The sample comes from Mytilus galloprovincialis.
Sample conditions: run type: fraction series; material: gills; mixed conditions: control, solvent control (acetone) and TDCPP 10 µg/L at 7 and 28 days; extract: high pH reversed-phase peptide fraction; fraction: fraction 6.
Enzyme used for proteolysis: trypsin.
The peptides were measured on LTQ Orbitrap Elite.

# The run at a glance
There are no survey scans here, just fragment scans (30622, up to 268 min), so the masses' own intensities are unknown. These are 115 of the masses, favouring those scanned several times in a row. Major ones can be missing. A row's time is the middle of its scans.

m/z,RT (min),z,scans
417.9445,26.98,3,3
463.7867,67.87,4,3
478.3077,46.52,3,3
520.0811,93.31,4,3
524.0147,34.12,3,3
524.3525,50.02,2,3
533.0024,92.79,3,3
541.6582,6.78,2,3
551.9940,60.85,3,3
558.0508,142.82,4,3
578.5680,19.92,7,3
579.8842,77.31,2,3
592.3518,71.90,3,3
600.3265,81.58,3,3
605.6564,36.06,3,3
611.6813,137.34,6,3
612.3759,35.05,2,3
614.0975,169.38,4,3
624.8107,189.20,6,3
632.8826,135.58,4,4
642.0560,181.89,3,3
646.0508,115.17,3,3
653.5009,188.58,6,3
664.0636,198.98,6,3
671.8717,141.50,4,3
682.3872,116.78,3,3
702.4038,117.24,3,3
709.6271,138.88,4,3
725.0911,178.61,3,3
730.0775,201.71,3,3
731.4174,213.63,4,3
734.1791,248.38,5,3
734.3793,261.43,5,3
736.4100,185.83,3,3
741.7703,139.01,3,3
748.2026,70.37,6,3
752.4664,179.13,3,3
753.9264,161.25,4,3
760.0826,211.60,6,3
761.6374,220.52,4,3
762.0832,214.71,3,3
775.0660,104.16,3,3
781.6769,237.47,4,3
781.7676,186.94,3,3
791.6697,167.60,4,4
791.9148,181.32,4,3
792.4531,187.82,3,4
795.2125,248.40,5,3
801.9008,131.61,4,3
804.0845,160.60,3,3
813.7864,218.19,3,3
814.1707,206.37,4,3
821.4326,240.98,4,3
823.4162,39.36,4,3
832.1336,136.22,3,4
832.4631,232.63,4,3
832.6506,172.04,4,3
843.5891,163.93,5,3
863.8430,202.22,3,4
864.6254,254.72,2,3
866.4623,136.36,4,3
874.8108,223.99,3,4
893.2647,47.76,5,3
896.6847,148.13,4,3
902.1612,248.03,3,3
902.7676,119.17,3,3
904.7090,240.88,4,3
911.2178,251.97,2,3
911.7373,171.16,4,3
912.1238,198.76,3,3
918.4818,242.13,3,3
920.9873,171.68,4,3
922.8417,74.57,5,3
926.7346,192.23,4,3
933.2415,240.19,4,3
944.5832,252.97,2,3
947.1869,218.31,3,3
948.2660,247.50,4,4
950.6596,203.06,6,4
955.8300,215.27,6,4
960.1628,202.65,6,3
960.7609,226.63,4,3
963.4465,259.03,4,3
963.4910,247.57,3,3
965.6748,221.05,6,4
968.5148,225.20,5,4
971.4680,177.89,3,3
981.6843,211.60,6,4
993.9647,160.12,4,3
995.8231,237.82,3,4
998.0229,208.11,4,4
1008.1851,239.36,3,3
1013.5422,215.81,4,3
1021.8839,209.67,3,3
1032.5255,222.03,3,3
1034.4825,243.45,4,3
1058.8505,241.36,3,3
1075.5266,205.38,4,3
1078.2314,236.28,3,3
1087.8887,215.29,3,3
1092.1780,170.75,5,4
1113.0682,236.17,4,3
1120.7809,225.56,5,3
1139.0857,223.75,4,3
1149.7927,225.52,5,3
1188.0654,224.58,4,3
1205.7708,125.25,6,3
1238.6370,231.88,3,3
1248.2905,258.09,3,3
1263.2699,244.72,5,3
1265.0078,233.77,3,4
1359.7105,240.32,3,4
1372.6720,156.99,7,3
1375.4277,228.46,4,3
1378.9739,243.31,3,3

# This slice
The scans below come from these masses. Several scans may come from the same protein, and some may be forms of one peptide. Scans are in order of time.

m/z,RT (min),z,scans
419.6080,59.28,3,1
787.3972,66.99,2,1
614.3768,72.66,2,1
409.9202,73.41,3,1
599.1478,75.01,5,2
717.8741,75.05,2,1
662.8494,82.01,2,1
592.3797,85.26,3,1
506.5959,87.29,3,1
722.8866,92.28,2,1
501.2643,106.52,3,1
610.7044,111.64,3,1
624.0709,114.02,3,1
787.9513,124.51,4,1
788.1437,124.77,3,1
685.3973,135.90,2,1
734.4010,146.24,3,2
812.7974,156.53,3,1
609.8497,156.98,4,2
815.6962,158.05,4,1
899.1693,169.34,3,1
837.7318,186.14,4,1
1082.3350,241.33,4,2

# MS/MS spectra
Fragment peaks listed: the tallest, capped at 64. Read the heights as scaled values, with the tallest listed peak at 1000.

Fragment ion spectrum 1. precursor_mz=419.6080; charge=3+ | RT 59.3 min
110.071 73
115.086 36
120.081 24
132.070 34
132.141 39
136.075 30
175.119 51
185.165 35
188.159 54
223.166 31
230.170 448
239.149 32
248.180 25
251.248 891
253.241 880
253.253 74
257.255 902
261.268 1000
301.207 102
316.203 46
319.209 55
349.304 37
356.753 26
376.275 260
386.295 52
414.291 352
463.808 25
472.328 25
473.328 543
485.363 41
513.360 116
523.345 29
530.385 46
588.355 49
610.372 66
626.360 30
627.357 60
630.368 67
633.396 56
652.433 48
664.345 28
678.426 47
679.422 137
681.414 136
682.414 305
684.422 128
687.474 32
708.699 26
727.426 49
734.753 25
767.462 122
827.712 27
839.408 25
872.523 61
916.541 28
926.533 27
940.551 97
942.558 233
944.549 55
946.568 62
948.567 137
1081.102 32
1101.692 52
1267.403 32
Proposed sequence: (tmt)-ALVRDPK(tmt), near certain, 98%
Source protein: ATP-binding cassette, subfamily B (MDR/TAP), member 1 (MGAL_10B000800, A0A8B6DW57)
Peaks accounted for: y2 (473.328); whole tag (230.170); b2 (414.291); y1 (376.275); b5-NH3 (767.462); b3 (513.360); b1 (301.207); a2 (386.295); y3 (588.355); y4-NH3 (727.426); b4-NH3 (652.433); a3 (485.363)

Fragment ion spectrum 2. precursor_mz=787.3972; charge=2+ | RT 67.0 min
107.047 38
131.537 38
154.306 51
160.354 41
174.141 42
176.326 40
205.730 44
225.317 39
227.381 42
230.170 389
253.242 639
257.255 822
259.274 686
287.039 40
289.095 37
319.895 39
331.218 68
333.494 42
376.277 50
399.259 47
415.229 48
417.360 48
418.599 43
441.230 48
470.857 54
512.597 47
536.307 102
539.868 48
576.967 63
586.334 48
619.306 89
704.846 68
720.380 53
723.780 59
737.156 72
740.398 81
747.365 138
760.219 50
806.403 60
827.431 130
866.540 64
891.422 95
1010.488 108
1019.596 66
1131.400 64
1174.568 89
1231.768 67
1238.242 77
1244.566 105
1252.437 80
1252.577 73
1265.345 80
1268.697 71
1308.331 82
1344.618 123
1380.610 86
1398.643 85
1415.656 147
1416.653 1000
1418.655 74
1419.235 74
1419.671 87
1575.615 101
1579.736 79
Proposed sequence: (tmt)-TC(cam)QQSGFC(cam)K(tmt), very likely, 90%
Source protein: Neutral alpha-glucosidase AB (MGAL_10B088361, A0A8B6E2Z9)
Peaks accounted for: whole tag (230.170); b4 (747.365); y5 (827.431); y2 (536.307); b6 (891.422); b3 (619.306); y4 (740.398); b1 (331.218); y1 (376.277)

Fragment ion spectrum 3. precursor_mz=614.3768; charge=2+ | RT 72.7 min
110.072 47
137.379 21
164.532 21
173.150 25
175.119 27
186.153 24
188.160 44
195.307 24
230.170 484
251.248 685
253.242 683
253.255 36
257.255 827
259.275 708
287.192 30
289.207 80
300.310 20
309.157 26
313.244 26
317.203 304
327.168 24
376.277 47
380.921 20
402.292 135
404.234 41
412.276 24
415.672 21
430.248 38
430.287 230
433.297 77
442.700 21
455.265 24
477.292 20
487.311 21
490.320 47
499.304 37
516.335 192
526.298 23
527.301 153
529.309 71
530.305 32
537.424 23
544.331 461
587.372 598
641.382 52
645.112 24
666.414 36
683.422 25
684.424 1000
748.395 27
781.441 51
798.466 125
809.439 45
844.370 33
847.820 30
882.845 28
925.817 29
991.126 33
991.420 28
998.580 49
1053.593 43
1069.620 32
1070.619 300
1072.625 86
Proposed sequence: (tmt)-SLNPPGGK(tmt), near certain, 99%
Source protein: dihydropyrimidinase (MGAL_10B083983, A0A8B6H9E3)
Peaks accounted for: y5 (684.424); y4 (587.372); whole tag (230.170); b3 (544.331); b1 (317.203); b2 (430.287); a3 (516.335); b3-NH3 (527.301); a2 (402.292); y6 (798.466); a1 (289.207); y2 (433.297); b4 (641.382); y6-NH3 (781.441); y1 (376.277); y3 (490.320); internal NPP (309.157); b2-H2O (412.276)

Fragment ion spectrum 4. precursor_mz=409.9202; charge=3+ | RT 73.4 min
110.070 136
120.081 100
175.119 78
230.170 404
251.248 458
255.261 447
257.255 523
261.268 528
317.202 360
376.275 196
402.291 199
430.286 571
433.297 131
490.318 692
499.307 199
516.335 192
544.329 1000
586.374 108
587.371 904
Same neutral mass as scan 3, at another charge. Recurring here: scan 3's b1, b2, b3, y1, y2, y3 and y4.
Proposed sequence: (tmt)-SLNPPGGK(tmt), near certain, 99%
Source protein: dihydropyrimidinase (MGAL_10B083983, A0A8B6H9E3)
Peaks accounted for: b3 (544.329); y4 (587.371); y3 (490.318); b2 (430.286); whole tag (230.170); b1 (317.202); a2 (402.291); y1 (376.275); a3 (516.335); y2 (433.297)

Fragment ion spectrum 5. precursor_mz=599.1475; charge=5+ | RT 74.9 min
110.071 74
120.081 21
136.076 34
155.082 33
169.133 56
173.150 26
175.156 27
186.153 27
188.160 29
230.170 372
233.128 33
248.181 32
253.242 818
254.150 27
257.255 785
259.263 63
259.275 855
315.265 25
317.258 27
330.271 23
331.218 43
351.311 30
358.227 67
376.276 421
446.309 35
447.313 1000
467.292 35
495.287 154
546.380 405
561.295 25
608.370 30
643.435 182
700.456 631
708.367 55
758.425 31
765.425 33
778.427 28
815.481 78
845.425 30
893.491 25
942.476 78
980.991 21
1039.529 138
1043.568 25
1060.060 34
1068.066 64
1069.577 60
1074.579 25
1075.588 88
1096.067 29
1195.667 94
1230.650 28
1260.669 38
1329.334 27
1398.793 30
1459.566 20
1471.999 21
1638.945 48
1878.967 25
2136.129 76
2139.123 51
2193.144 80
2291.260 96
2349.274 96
Proposed sequence: (tmt)-TTK(tmt)PC(cam)K(tmt)VEREPYDGPVAK(tmt), very likely, 90%
Source protein: dihydropyrimidinase (MGAL_10B083983, A0A8B6H9E3)
Peaks accounted for: y2 (447.313); y5 (700.456); y1 (376.276); y3 (546.380); whole tag (230.170); y4 (643.435); b14 (2349.274); y8 (1075.588); y6 (815.481); b1 (331.218); Imm-Y (136.076); internal GPV (254.150)

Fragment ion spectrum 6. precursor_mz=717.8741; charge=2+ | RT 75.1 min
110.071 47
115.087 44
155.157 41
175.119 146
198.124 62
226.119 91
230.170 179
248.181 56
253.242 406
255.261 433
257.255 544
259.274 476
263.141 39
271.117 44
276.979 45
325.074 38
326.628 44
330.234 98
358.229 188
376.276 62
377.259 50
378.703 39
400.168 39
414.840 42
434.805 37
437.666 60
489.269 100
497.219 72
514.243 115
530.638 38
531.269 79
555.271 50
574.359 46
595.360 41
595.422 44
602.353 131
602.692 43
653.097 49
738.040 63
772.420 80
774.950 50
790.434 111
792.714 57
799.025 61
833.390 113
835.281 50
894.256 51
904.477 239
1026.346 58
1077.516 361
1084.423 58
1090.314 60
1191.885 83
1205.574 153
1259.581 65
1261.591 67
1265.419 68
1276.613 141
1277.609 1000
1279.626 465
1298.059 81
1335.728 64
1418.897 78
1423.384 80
Proposed sequence: (tmt)-QMITSNPQMR, near certain, 99%
Source protein: Ubiquilin-4 (MGAL_10B000573, A0A8B6EZ75)
Peaks accounted for: y9 (1077.516); b6 (904.477); b1 (358.229); whole tag (230.170); y1 (175.119); b3 (602.353); y4-NH3 (514.243); y7 (833.390); b5 (790.434); b2 (489.269); a1 (330.234); b5-H2O (772.420); y4 (531.269); a3 (574.359)

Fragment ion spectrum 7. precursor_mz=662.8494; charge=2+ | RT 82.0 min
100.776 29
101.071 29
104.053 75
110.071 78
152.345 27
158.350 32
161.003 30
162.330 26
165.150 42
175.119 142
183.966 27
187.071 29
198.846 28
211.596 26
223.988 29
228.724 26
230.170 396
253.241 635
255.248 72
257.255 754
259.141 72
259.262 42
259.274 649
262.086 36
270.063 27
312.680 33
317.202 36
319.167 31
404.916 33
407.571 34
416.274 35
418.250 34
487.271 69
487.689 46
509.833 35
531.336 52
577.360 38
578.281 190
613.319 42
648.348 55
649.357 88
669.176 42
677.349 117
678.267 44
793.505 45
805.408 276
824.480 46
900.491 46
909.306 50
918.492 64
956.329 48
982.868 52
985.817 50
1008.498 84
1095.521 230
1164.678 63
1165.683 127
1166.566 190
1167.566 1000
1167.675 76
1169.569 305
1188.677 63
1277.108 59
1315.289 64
Proposed sequence: (tmt)-STC(cam)VQLMTR, near certain, 99%
Source protein: ATP-binding cassette, subfamily B (MDR/TAP), member 1 (MGAL_10B000800, A0A8B6DW57)
Peaks accounted for: whole tag (230.170); b5 (805.408); b3 (578.281); y1 (175.119); b4 (677.349); a4 (649.357); y8 (1008.498); Imm-M (104.053); y2-NH3 (259.141); b6 (918.492); y5 (648.348); b1 (317.202); b2 (418.250); Imm-Q (101.071)

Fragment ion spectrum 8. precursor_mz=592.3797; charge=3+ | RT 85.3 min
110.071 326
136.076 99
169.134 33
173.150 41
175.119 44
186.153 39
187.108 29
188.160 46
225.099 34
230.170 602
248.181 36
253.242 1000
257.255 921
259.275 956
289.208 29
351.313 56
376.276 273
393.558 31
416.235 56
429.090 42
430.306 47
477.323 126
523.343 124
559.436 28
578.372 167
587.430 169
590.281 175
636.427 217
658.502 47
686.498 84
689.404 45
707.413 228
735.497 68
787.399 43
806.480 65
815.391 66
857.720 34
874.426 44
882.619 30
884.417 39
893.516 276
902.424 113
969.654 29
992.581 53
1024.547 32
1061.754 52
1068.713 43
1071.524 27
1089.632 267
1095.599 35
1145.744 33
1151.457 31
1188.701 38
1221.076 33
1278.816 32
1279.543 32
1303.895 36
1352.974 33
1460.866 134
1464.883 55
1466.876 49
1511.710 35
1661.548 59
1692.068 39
Proposed sequence: (tmt)-K(tmt)VPVSVETTK(tmt), near certain, 99%
Source protein: Uncharacterized protein (MGAL_10B049162, A0A8B6HS31)
Peaks accounted for: whole tag (230.170); y6 (893.516); y1 (376.276); y8 (1089.632); y4 (707.413); b1 (587.430); y3 (578.372); y2 (477.323); b2 (686.498); y5 (806.480); y7 (992.581); a2 (658.502); y4-H2O (689.404); b6 (1068.713); y9 (1188.701); b4 (882.619); b5 (969.654); a1 (559.436)

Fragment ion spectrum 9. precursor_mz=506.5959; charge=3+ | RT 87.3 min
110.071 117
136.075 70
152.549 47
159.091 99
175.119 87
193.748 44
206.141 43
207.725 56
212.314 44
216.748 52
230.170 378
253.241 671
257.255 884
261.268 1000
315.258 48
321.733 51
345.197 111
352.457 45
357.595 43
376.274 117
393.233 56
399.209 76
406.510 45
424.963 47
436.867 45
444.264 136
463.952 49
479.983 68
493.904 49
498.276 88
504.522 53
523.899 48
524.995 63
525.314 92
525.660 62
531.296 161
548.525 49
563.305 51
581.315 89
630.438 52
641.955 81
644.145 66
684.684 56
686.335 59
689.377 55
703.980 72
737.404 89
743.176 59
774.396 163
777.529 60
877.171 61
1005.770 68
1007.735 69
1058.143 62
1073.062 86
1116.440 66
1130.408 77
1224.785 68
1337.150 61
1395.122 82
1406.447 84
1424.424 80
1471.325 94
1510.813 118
Proposed sequence: (tmt)-DVSWGVM(ox)VSHR, very likely, 90%
Source protein: Enolase (MGAL_10B060766, A0A8B6C2P9)
Peaks accounted for: whole tag (230.170); b5 (774.396); b3 (531.296); b2 (444.264); Imm-H (110.071); b1 (345.197); Imm-W (159.091); y7-CH4SO (737.404); y5-CH4SO (581.315); y4 (498.276); y1 (175.119); y3 (399.209)

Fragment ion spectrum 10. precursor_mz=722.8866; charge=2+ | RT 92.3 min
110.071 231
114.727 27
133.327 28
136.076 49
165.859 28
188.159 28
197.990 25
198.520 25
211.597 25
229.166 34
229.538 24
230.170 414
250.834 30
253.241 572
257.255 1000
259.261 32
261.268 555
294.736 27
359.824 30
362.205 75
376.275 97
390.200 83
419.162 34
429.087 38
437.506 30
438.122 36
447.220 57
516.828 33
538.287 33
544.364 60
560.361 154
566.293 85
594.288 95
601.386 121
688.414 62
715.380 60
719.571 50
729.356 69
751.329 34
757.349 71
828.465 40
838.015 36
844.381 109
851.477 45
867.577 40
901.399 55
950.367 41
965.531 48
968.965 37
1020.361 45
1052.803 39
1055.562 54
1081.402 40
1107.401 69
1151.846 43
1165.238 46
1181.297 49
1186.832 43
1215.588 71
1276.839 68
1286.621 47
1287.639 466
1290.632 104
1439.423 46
Proposed sequence: (tmt)-C(cam)GFYSGPAK(tmt), near certain, 99%
Source protein: Fucolectin tachylectin-4 pentraxin-1 domain-containing protein (MGAL_10B042419, A0A8B6BGT2)
Peaks accounted for: whole tag (230.170); y4 (601.386); b5 (844.381); y1 (376.275); b3 (594.288); a3 (566.293); b1 (390.200); a1 (362.205); b4 (757.349); a4 (729.356); y5 (688.414); y3 (544.364); b2 (447.220); b6 (901.399); y8 (1055.562); Imm-Y (136.076); y6 (851.477)

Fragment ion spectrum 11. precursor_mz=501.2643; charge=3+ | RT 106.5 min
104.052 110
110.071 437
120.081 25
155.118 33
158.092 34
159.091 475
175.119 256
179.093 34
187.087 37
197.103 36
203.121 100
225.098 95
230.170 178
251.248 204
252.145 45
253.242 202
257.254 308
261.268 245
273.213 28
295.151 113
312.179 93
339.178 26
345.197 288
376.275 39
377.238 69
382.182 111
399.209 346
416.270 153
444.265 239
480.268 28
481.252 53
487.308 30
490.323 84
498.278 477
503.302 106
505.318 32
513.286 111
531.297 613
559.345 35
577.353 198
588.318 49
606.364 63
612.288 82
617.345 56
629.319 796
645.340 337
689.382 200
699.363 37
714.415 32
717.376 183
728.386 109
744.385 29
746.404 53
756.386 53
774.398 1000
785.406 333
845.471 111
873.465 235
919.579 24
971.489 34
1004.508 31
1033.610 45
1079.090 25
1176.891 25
Compared with scan 9, the neutral mass is about 15.99 Da lighter. The peaks in common include that scan's b1, b2, b3, b5, y1, y3 and y4.
Proposed sequence: (tmt)-DVSWGVMVSHR, near certain, 99%
Source protein: Enolase (MGAL_10B060766, A0A8B6C2P9)
Peaks accounted for: b5 (774.398); y5 (629.319); b3 (531.297); y4 (498.278); Imm-W (159.091); Imm-H (110.071); y3 (399.209); y7 (785.406); b1 (345.197); y1 (175.119); b2 (444.265); b6 (873.465); a4 (689.382); b4 (717.376); whole tag (230.170); a2 (416.270); y2-NH3 (295.151); y3-NH3 (382.182); a6 (845.471); b3-H2O (513.286); Imm-M (104.052); y6 (728.386); a3 (503.302); internal SH (225.098); y2 (312.179); y5-NH3 (612.288); a5 (746.404); y4-NH3 (481.252); b5-H2O (756.386); b4-H2O (699.363); internal SH-CO (197.103); y1-NH3 (158.092); y8 (971.489); b7 (1004.508); y4-H2O (480.268)

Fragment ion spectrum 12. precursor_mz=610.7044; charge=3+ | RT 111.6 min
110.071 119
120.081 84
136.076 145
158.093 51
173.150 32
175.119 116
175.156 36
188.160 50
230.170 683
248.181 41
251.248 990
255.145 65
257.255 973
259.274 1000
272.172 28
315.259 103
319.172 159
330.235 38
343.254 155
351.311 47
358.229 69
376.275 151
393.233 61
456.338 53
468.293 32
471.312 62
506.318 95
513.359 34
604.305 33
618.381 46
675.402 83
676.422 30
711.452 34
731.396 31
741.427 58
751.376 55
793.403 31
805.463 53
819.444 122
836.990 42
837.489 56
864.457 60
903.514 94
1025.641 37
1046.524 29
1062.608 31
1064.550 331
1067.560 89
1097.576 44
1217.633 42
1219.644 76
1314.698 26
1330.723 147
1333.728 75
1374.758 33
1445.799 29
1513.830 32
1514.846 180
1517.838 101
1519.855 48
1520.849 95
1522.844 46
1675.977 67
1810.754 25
Proposed sequence: (tmt)-ILGYEYEK(tmt)K(tmt), very likely, 90%
Source protein: Uncharacterized protein (MGAL_10B038137, A0A8B6EX58)
Peaks accounted for: whole tag (230.170); b1 (343.254); y1 (376.275); Imm-Y (136.076); a1 (315.259); b2 (456.338); b5 (805.463); b7 (1097.576); y4 (1025.641); b3 (513.359); y7 (1374.758); b4 (676.422)

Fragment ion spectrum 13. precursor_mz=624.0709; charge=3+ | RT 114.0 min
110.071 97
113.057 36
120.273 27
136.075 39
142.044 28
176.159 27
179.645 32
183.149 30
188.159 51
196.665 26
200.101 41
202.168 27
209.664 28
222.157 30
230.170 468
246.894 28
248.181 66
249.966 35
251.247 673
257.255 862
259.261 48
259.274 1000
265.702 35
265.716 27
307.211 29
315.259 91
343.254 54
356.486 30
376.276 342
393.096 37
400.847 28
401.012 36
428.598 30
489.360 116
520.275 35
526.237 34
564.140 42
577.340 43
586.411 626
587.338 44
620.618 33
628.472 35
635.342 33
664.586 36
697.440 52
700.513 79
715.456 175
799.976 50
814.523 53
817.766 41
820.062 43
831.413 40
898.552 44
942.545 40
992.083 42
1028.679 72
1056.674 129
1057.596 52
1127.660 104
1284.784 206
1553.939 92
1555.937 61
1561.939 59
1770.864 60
Proposed sequence: (tmt)-IK(tmt)INEVEPIK(tmt), near certain, 99%
Source protein: Neutral alpha-glucosidase AB (MGAL_10B088361, A0A8B6E2Z9)
Peaks accounted for: y3 (586.411); whole tag (230.170); y1 (376.276); b7 (1284.784); y4 (715.456); b5 (1056.674); y2 (489.360); a1 (315.259); b2 (700.513); b1 (343.254); y5 (814.523); y4-H2O (697.440); y8-NH3++ (577.340)

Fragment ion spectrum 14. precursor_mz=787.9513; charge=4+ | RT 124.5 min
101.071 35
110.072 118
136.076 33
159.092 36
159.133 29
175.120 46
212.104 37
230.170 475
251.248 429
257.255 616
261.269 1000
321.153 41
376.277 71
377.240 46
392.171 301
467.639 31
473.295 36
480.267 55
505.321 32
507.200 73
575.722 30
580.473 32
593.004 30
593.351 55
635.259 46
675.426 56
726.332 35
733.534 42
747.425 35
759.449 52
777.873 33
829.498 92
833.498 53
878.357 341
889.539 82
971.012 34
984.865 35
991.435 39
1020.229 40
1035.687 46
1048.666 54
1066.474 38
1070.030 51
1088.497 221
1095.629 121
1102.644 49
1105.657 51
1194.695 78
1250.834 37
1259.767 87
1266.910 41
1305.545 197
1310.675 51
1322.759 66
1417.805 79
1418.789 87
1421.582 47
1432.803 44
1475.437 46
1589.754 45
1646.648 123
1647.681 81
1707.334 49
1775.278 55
Proposed sequence: (tmt)-MK(tmt)DVYVQNPALGDPNSLDK(tmt)K(tmt), very likely, 90%
Source protein: Formin-binding protein 1 (MGAL_10B045185, A0A8B6GB63)
Peaks accounted for: whole tag (230.170); b5 (1095.629); y7 (1259.767); b8-H2O (1418.789); b6 (1194.695); y1 (376.277); b7 (1322.759); y5 (1048.666); b3 (833.498); y2 (733.534); Imm-Q (101.071); Imm-Y (136.076)

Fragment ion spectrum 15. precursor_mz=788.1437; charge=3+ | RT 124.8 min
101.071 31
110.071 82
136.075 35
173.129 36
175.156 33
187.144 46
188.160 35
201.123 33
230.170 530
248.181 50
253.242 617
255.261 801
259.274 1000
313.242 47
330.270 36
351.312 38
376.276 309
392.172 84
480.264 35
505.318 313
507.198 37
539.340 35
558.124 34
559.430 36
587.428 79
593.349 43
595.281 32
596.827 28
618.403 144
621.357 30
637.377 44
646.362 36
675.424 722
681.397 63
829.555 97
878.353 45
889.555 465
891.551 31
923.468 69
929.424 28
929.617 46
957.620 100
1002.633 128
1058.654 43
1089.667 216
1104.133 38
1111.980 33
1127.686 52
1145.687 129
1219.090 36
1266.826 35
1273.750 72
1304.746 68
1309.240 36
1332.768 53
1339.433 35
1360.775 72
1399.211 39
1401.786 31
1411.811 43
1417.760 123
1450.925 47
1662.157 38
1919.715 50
Proposed sequence: (tmt)-K(tmt)LEQTSQSLTLGIEK(tmt), near certain, 99%
Source protein: Neutral alpha-glucosidase AB (MGAL_10B088361, A0A8B6E2Z9)
Peaks accounted for: y4 (675.424); whole tag (230.170); y6 (889.555); y2 (505.318); y1 (376.276); y8 (1089.667); y3 (618.403); b6 (1145.687); y7 (1002.633); b4 (957.620); b3 (829.555); b1 (587.428); b8 (1360.775); b7 (1273.750); y10 (1304.746); b6-H2O (1127.686); a4 (929.617); b7++ (637.377); b5 (1058.654); a1 (559.430); Imm-Q (101.071)

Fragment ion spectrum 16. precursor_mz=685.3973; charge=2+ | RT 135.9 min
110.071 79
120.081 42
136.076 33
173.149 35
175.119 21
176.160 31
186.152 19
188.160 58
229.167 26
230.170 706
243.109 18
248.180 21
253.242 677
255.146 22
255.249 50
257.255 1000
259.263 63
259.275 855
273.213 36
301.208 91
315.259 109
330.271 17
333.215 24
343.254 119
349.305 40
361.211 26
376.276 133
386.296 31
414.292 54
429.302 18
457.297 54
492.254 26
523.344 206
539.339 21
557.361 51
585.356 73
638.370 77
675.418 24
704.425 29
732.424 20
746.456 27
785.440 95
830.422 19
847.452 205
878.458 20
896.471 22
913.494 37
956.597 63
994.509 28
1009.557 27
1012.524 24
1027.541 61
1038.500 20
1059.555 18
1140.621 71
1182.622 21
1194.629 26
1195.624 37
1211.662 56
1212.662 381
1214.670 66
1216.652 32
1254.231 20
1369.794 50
Proposed sequence: (tmt)-LNQFDFK(tmt), near certain, 99%
Source protein: Lipopolysaccharide-binding protein (MGAL_10B021955, A0A8B6BK47)
Peaks accounted for: whole tag (230.170); y2 (523.344); b5 (847.452); y1 (376.276); b1 (343.254); a1 (315.259); y4 (785.440); y3 (638.370); b3 (585.356); y6 (1027.541); b2 (457.297); a3 (557.361); parent (1369.794); Imm-F (120.081); y5 (913.494); a4 (704.425); y5-NH3 (896.471); b4 (732.424); b5-NH3 (830.422); a2 (429.302)

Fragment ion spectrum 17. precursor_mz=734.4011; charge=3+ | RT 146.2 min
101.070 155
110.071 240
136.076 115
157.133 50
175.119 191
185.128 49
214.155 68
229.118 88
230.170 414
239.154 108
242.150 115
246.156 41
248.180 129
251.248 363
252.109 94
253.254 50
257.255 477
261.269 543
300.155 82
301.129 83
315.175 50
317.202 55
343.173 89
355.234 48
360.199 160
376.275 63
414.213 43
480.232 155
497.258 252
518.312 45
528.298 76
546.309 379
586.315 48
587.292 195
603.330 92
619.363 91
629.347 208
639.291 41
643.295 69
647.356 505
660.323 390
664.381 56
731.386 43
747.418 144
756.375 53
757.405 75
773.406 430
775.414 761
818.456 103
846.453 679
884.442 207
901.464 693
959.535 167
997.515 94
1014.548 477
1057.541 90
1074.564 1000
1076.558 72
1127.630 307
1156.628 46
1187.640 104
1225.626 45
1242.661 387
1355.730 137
Proposed sequence: (tmt)-SQTTQALDLLQLYHNAR, near certain, 99%
Source protein: Uncharacterized protein (AM593_03542, A0A3L5TRI1)
Peaks accounted for: b8 (1074.564); b5 (775.414); y7 (901.464); b6 (846.453); b4 (647.356); y8 (1014.548); y6 (773.406); whole tag (230.170); y5 (660.323); y10 (1242.661); b3 (546.309); y9 (1127.630); y4 (497.258); Imm-H (110.071); b4-H2O (629.347); y7-NH3 (884.442); y1 (175.119); b7 (959.535); y3 (360.199); Imm-Q (101.070); y4-NH3 (480.232); a5 (747.418); internal LQ (242.150); Imm-Y (136.076); b9 (1187.640); a6 (818.456); internal HN (252.109); y8-NH3 (997.515); a4 (619.363); b8-NH3 (1057.541); y3-NH3 (343.173); internal LD (229.118); internal YH (301.129); internal ALD (300.155); b3-H2O (528.298); b5-H2O (757.405); y5-NH3 (643.295); internal LQ-CO (214.155); b1 (317.202); y6-NH3 (756.375); internal AL-CO (157.133); internal AL (185.128); internal LLQ (355.234); y15+++ (586.315); y10-NH3 (1225.626); a3 (518.312); internal LYH (414.213); y2 (246.156)

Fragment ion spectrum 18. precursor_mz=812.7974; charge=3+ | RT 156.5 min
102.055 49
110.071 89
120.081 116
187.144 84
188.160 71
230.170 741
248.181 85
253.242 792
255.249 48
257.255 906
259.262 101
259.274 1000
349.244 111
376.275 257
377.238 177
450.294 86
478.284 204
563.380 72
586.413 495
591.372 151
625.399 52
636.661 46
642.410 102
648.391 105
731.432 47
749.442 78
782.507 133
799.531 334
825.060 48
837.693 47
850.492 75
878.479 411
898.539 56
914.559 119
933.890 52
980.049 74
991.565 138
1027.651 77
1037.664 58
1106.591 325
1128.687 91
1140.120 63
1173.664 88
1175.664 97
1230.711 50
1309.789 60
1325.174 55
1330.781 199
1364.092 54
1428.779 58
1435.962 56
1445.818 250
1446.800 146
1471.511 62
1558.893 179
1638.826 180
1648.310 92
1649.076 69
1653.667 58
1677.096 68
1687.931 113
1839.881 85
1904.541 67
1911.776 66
Proposed sequence: (tmt)-FTLGTEIDTTTLDGRPLK(tmt), near certain, 99%
Source protein: Uncharacterized protein (MGAL_10B036217, A0A8B6EYQ6)
Peaks accounted for: whole tag (230.170); y3 (586.413); b6 (878.479); y5 (799.531); b8 (1106.591); y1 (376.275); y11 (1445.818); b2 (478.284); y10 (1330.781); y12 (1558.893); b1 (377.238); b3 (591.372); b7 (991.565); y5-NH3 (782.507); y6 (914.559); Imm-F (120.081); y13 (1687.931); a1 (349.244); b4 (648.391); y8 (1128.687); a2 (450.294); b5 (749.442); y7 (1027.651); y16++ (980.049); a3 (563.380); y11-NH3 (1428.779); Imm-E (102.055); b5-H2O (731.432)

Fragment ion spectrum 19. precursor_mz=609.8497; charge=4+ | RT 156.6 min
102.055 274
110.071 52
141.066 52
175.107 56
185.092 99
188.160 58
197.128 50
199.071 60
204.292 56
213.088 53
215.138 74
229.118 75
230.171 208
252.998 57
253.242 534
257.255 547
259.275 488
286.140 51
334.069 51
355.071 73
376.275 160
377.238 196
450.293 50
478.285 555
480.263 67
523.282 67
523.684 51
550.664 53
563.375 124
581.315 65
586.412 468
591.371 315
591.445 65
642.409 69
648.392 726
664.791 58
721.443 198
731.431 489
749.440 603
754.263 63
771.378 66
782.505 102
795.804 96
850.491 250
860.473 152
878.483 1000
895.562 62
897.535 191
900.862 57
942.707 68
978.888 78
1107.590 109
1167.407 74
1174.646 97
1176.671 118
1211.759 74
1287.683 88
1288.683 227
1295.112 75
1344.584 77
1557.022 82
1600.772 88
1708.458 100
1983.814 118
Same neutral mass as scan 18, at another charge and at about the same time. The peaks in common include scan 18's b1, b2, b3, b4, b5, b6, y1 and y3.
Proposed sequence: (tmt)-FTLGTEIDTTTLDGRPLK(tmt), very likely, 90%
Source protein: Uncharacterized protein (MGAL_10B036217, A0A8B6EYQ6)
Peaks accounted for: b6 (878.483); b4 (648.392); b5 (749.440); b2 (478.285); b5-H2O (731.431); y3 (586.412); b3 (591.371); Imm-E (102.055); a6 (850.491); whole tag (230.171); a5 (721.443); b1 (377.238); y6-NH3 (897.535); y1 (376.275); b6-H2O (860.473); a3 (563.375); y5-NH3 (782.505); internal ID (229.118); internal TL (215.138); internal LDG (286.140); a2 (450.293); internal TL-H2O (197.128)

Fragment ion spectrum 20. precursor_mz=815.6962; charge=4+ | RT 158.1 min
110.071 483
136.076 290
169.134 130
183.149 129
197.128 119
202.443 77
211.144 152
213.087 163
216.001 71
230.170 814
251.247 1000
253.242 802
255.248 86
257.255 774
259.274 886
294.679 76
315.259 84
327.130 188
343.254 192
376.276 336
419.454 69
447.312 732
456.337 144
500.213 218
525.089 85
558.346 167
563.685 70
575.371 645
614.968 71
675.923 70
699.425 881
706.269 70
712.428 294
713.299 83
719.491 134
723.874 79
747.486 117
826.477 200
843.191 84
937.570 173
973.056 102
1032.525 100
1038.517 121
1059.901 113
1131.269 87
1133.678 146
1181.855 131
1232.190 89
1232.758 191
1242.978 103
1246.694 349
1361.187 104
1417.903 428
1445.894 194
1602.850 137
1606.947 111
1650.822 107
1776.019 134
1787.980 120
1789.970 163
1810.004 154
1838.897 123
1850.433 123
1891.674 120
Proposed sequence: (tmt)-LLGADVRPVPVVPWTDPDNYNHQAK(tmt), very likely, 90%
Source protein: Cysteine synthase 1 (MGAL_10B017601, A0A8B6CM37)
Peaks accounted for: b5 (699.425); whole tag (230.170); y2 (447.312); y3 (575.371); Imm-H (110.071); a12 (1417.903); y1 (376.276); y4 (712.428); Imm-Y (136.076); internal PWTD (500.213); y5 (826.477); b12 (1445.894); b1 (343.254); internal PDN (327.130); b7-NH3 (937.570); y3-NH3 (558.346); b9-NH3 (1133.678); b2 (456.337); b16++ (973.056); a1 (315.259)

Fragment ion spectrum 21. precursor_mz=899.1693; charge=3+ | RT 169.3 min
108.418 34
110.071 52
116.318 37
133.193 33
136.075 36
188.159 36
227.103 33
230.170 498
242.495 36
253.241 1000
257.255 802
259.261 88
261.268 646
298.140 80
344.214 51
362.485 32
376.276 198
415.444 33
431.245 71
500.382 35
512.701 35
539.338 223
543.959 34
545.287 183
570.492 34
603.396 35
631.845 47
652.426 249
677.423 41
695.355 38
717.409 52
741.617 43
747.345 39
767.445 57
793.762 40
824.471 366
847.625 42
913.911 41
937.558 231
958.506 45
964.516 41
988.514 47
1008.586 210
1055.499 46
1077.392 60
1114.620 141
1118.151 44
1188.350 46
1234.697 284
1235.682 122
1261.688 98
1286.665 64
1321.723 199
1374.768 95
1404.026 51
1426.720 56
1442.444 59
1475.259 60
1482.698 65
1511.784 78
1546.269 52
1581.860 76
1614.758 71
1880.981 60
Proposed sequence: (tmt)-NSNPK(tmt)DFLSPEALGDLYK(tmt), near certain, 99%
Source protein: Enolase (MGAL_10B060766, A0A8B6C2P9)
Peaks accounted for: whole tag (230.170); y5 (824.471); y9 (1234.697); y3 (652.426); y6 (937.558); y2 (539.338); y7 (1008.586); y10 (1321.723); y1 (376.276); b3 (545.287); b6 (1114.620); b7 (1261.688); b8 (1374.768); internal PEA (298.140); y12 (1581.860); b2 (431.245); y4 (767.445); internal PK(tmt)DF (717.409); b1 (344.214); Imm-Y (136.075)

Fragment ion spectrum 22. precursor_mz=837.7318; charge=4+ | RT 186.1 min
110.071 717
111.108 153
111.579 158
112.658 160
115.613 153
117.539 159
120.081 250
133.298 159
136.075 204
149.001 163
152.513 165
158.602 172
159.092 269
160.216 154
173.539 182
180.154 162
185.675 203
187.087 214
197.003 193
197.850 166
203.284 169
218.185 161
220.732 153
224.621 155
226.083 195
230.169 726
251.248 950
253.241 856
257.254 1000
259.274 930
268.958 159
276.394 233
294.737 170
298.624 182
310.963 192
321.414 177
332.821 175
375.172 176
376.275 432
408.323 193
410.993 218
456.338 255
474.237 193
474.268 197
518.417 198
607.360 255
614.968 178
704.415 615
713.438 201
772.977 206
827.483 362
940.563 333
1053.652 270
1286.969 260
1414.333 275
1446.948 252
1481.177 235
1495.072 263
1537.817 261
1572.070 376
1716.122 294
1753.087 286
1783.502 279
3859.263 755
Proposed sequence: (tmt)-ILEQNLLLASENK(tmt)DGLYALSPGSSK(tmt), very likely, 90%
Source protein: Mitochondria-eating protein C-terminal domain-containing protein (MGAL_10B059209, A0A8B6EGV7)
Peaks accounted for: whole tag (230.169); y5 (704.415); y1 (376.275); b5 (827.483); b6 (940.563); b7 (1053.652); b2 (456.338); y4 (607.360); Imm-Y (136.075); b4 (713.438)

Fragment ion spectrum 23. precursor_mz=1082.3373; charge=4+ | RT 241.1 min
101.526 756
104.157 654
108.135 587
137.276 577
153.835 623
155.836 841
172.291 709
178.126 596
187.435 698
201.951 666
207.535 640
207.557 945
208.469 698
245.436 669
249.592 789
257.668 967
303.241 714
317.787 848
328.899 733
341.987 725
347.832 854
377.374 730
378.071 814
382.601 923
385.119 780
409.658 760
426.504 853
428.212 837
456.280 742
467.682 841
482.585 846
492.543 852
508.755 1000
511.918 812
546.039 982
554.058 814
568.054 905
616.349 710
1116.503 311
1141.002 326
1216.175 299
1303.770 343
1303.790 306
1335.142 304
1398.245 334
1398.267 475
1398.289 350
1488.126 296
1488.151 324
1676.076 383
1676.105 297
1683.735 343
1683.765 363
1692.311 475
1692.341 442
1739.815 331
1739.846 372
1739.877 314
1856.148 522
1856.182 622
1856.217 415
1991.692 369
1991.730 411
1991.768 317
Proposed sequence: no confident match

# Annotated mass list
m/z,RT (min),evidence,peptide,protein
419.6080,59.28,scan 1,(tmt)-ALVRDPK(tmt),"ATP-binding cassette, subfamily B (MDR/TAP), member 1 (A0A8B6DW57)"
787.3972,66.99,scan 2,(tmt)-TC(cam)QQSGFC(cam)K(tmt),Neutral alpha-glucosidase AB (A0A8B6E2Z9)
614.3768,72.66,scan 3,(tmt)-SLNPPGGK(tmt),dihydropyrimidinase (A0A8B6H9E3)
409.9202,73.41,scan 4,(tmt)-SLNPPGGK(tmt),dihydropyrimidinase (A0A8B6H9E3)
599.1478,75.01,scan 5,(tmt)-TTK(tmt)PC(cam)K(tmt)VEREPYDGPVAK(tmt),dihydropyrimidinase (A0A8B6H9E3)
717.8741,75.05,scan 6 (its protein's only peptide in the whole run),(tmt)-QMITSNPQMR,Ubiquilin-4 (A0A8B6EZ75) (rests on one peptide)
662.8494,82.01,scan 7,(tmt)-STC(cam)VQLMTR,"ATP-binding cassette, subfamily B (MDR/TAP), member 1 (A0A8B6DW57)"
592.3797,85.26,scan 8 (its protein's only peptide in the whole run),(tmt)-K(tmt)VPVSVETTK(tmt),Uncharacterized protein (A0A8B6HS31) (rests on one peptide)
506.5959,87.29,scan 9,(tmt)-DVSWGVM(ox)VSHR,Enolase (A0A8B6C2P9)
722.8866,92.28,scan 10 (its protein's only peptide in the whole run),(tmt)-C(cam)GFYSGPAK(tmt),Fucolectin tachylectin-4 pentraxin-1 domain-containing protein (A0A8B6BGT2) (rests on one peptide)
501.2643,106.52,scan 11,(tmt)-DVSWGVMVSHR,Enolase (A0A8B6C2P9)
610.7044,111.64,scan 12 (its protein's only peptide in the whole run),(tmt)-ILGYEYEK(tmt)K(tmt),Uncharacterized protein (A0A8B6EX58) (rests on one peptide)
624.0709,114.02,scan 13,(tmt)-IK(tmt)INEVEPIK(tmt),Neutral alpha-glucosidase AB (A0A8B6E2Z9)
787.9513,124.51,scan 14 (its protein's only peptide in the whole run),(tmt)-MK(tmt)DVYVQNPALGDPNSLDK(tmt)K(tmt),Formin-binding protein 1 (A0A8B6GB63) (rests on one peptide)
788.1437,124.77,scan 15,(tmt)-K(tmt)LEQTSQSLTLGIEK(tmt),Neutral alpha-glucosidase AB (A0A8B6E2Z9)
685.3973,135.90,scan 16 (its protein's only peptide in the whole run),(tmt)-LNQFDFK(tmt),Lipopolysaccharide-binding protein (A0A8B6BK47) (rests on one peptide)
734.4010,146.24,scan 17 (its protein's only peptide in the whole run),(tmt)-SQTTQALDLLQLYHNAR,Uncharacterized protein (A0A3L5TRI1) (rests on one peptide)
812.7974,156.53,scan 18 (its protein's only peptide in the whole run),(tmt)-FTLGTEIDTTTLDGRPLK(tmt),Uncharacterized protein (A0A8B6EYQ6) (rests on one peptide)
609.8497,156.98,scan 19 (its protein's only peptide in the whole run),(tmt)-FTLGTEIDTTTLDGRPLK(tmt),Uncharacterized protein (A0A8B6EYQ6) (rests on one peptide)
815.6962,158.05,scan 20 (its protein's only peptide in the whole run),(tmt)-LLGADVRPVPVVPWTDPDNYNHQAK(tmt),Cysteine synthase 1 (A0A8B6CM37) (rests on one peptide)
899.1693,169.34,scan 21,(tmt)-NSNPK(tmt)DFLSPEALGDLYK(tmt),Enolase (A0A8B6C2P9)
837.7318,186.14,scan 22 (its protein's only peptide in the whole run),(tmt)-ILEQNLLLASENK(tmt)DGLYALSPGSSK(tmt),Mitochondria-eating protein C-terminal domain-containing protein (A0A8B6EGV7) (rests on one peptide)
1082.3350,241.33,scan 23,unknown,-

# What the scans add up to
- Scans 1 and 7: 2 peptides of ATP-binding cassette, subfamily B (MDR/TAP), member 1 (MGAL_10B000800, A0A8B6DW57). These scans cover residues 488-496 and 598-604 of its 1789 residues.
- Scans 2, 13 and 15: 3 peptides of Neutral alpha-glucosidase AB (MGAL_10B088361, A0A8B6E2Z9). These scans cover residues 33-41, 94-103 and 125-139 of its 938 residues.
- Scans 3, 4 and 5: 2 peptides of dihydropyrimidinase (MGAL_10B083983, A0A8B6H9E3). These scans cover residues 532-549 and 610-617 of its 622 residues.
- Scans 9, 11 and 21: 2 peptides of Enolase (MGAL_10B060766, A0A8B6C2P9). These scans cover residues 265-282 and 363-373 of its 433 residues.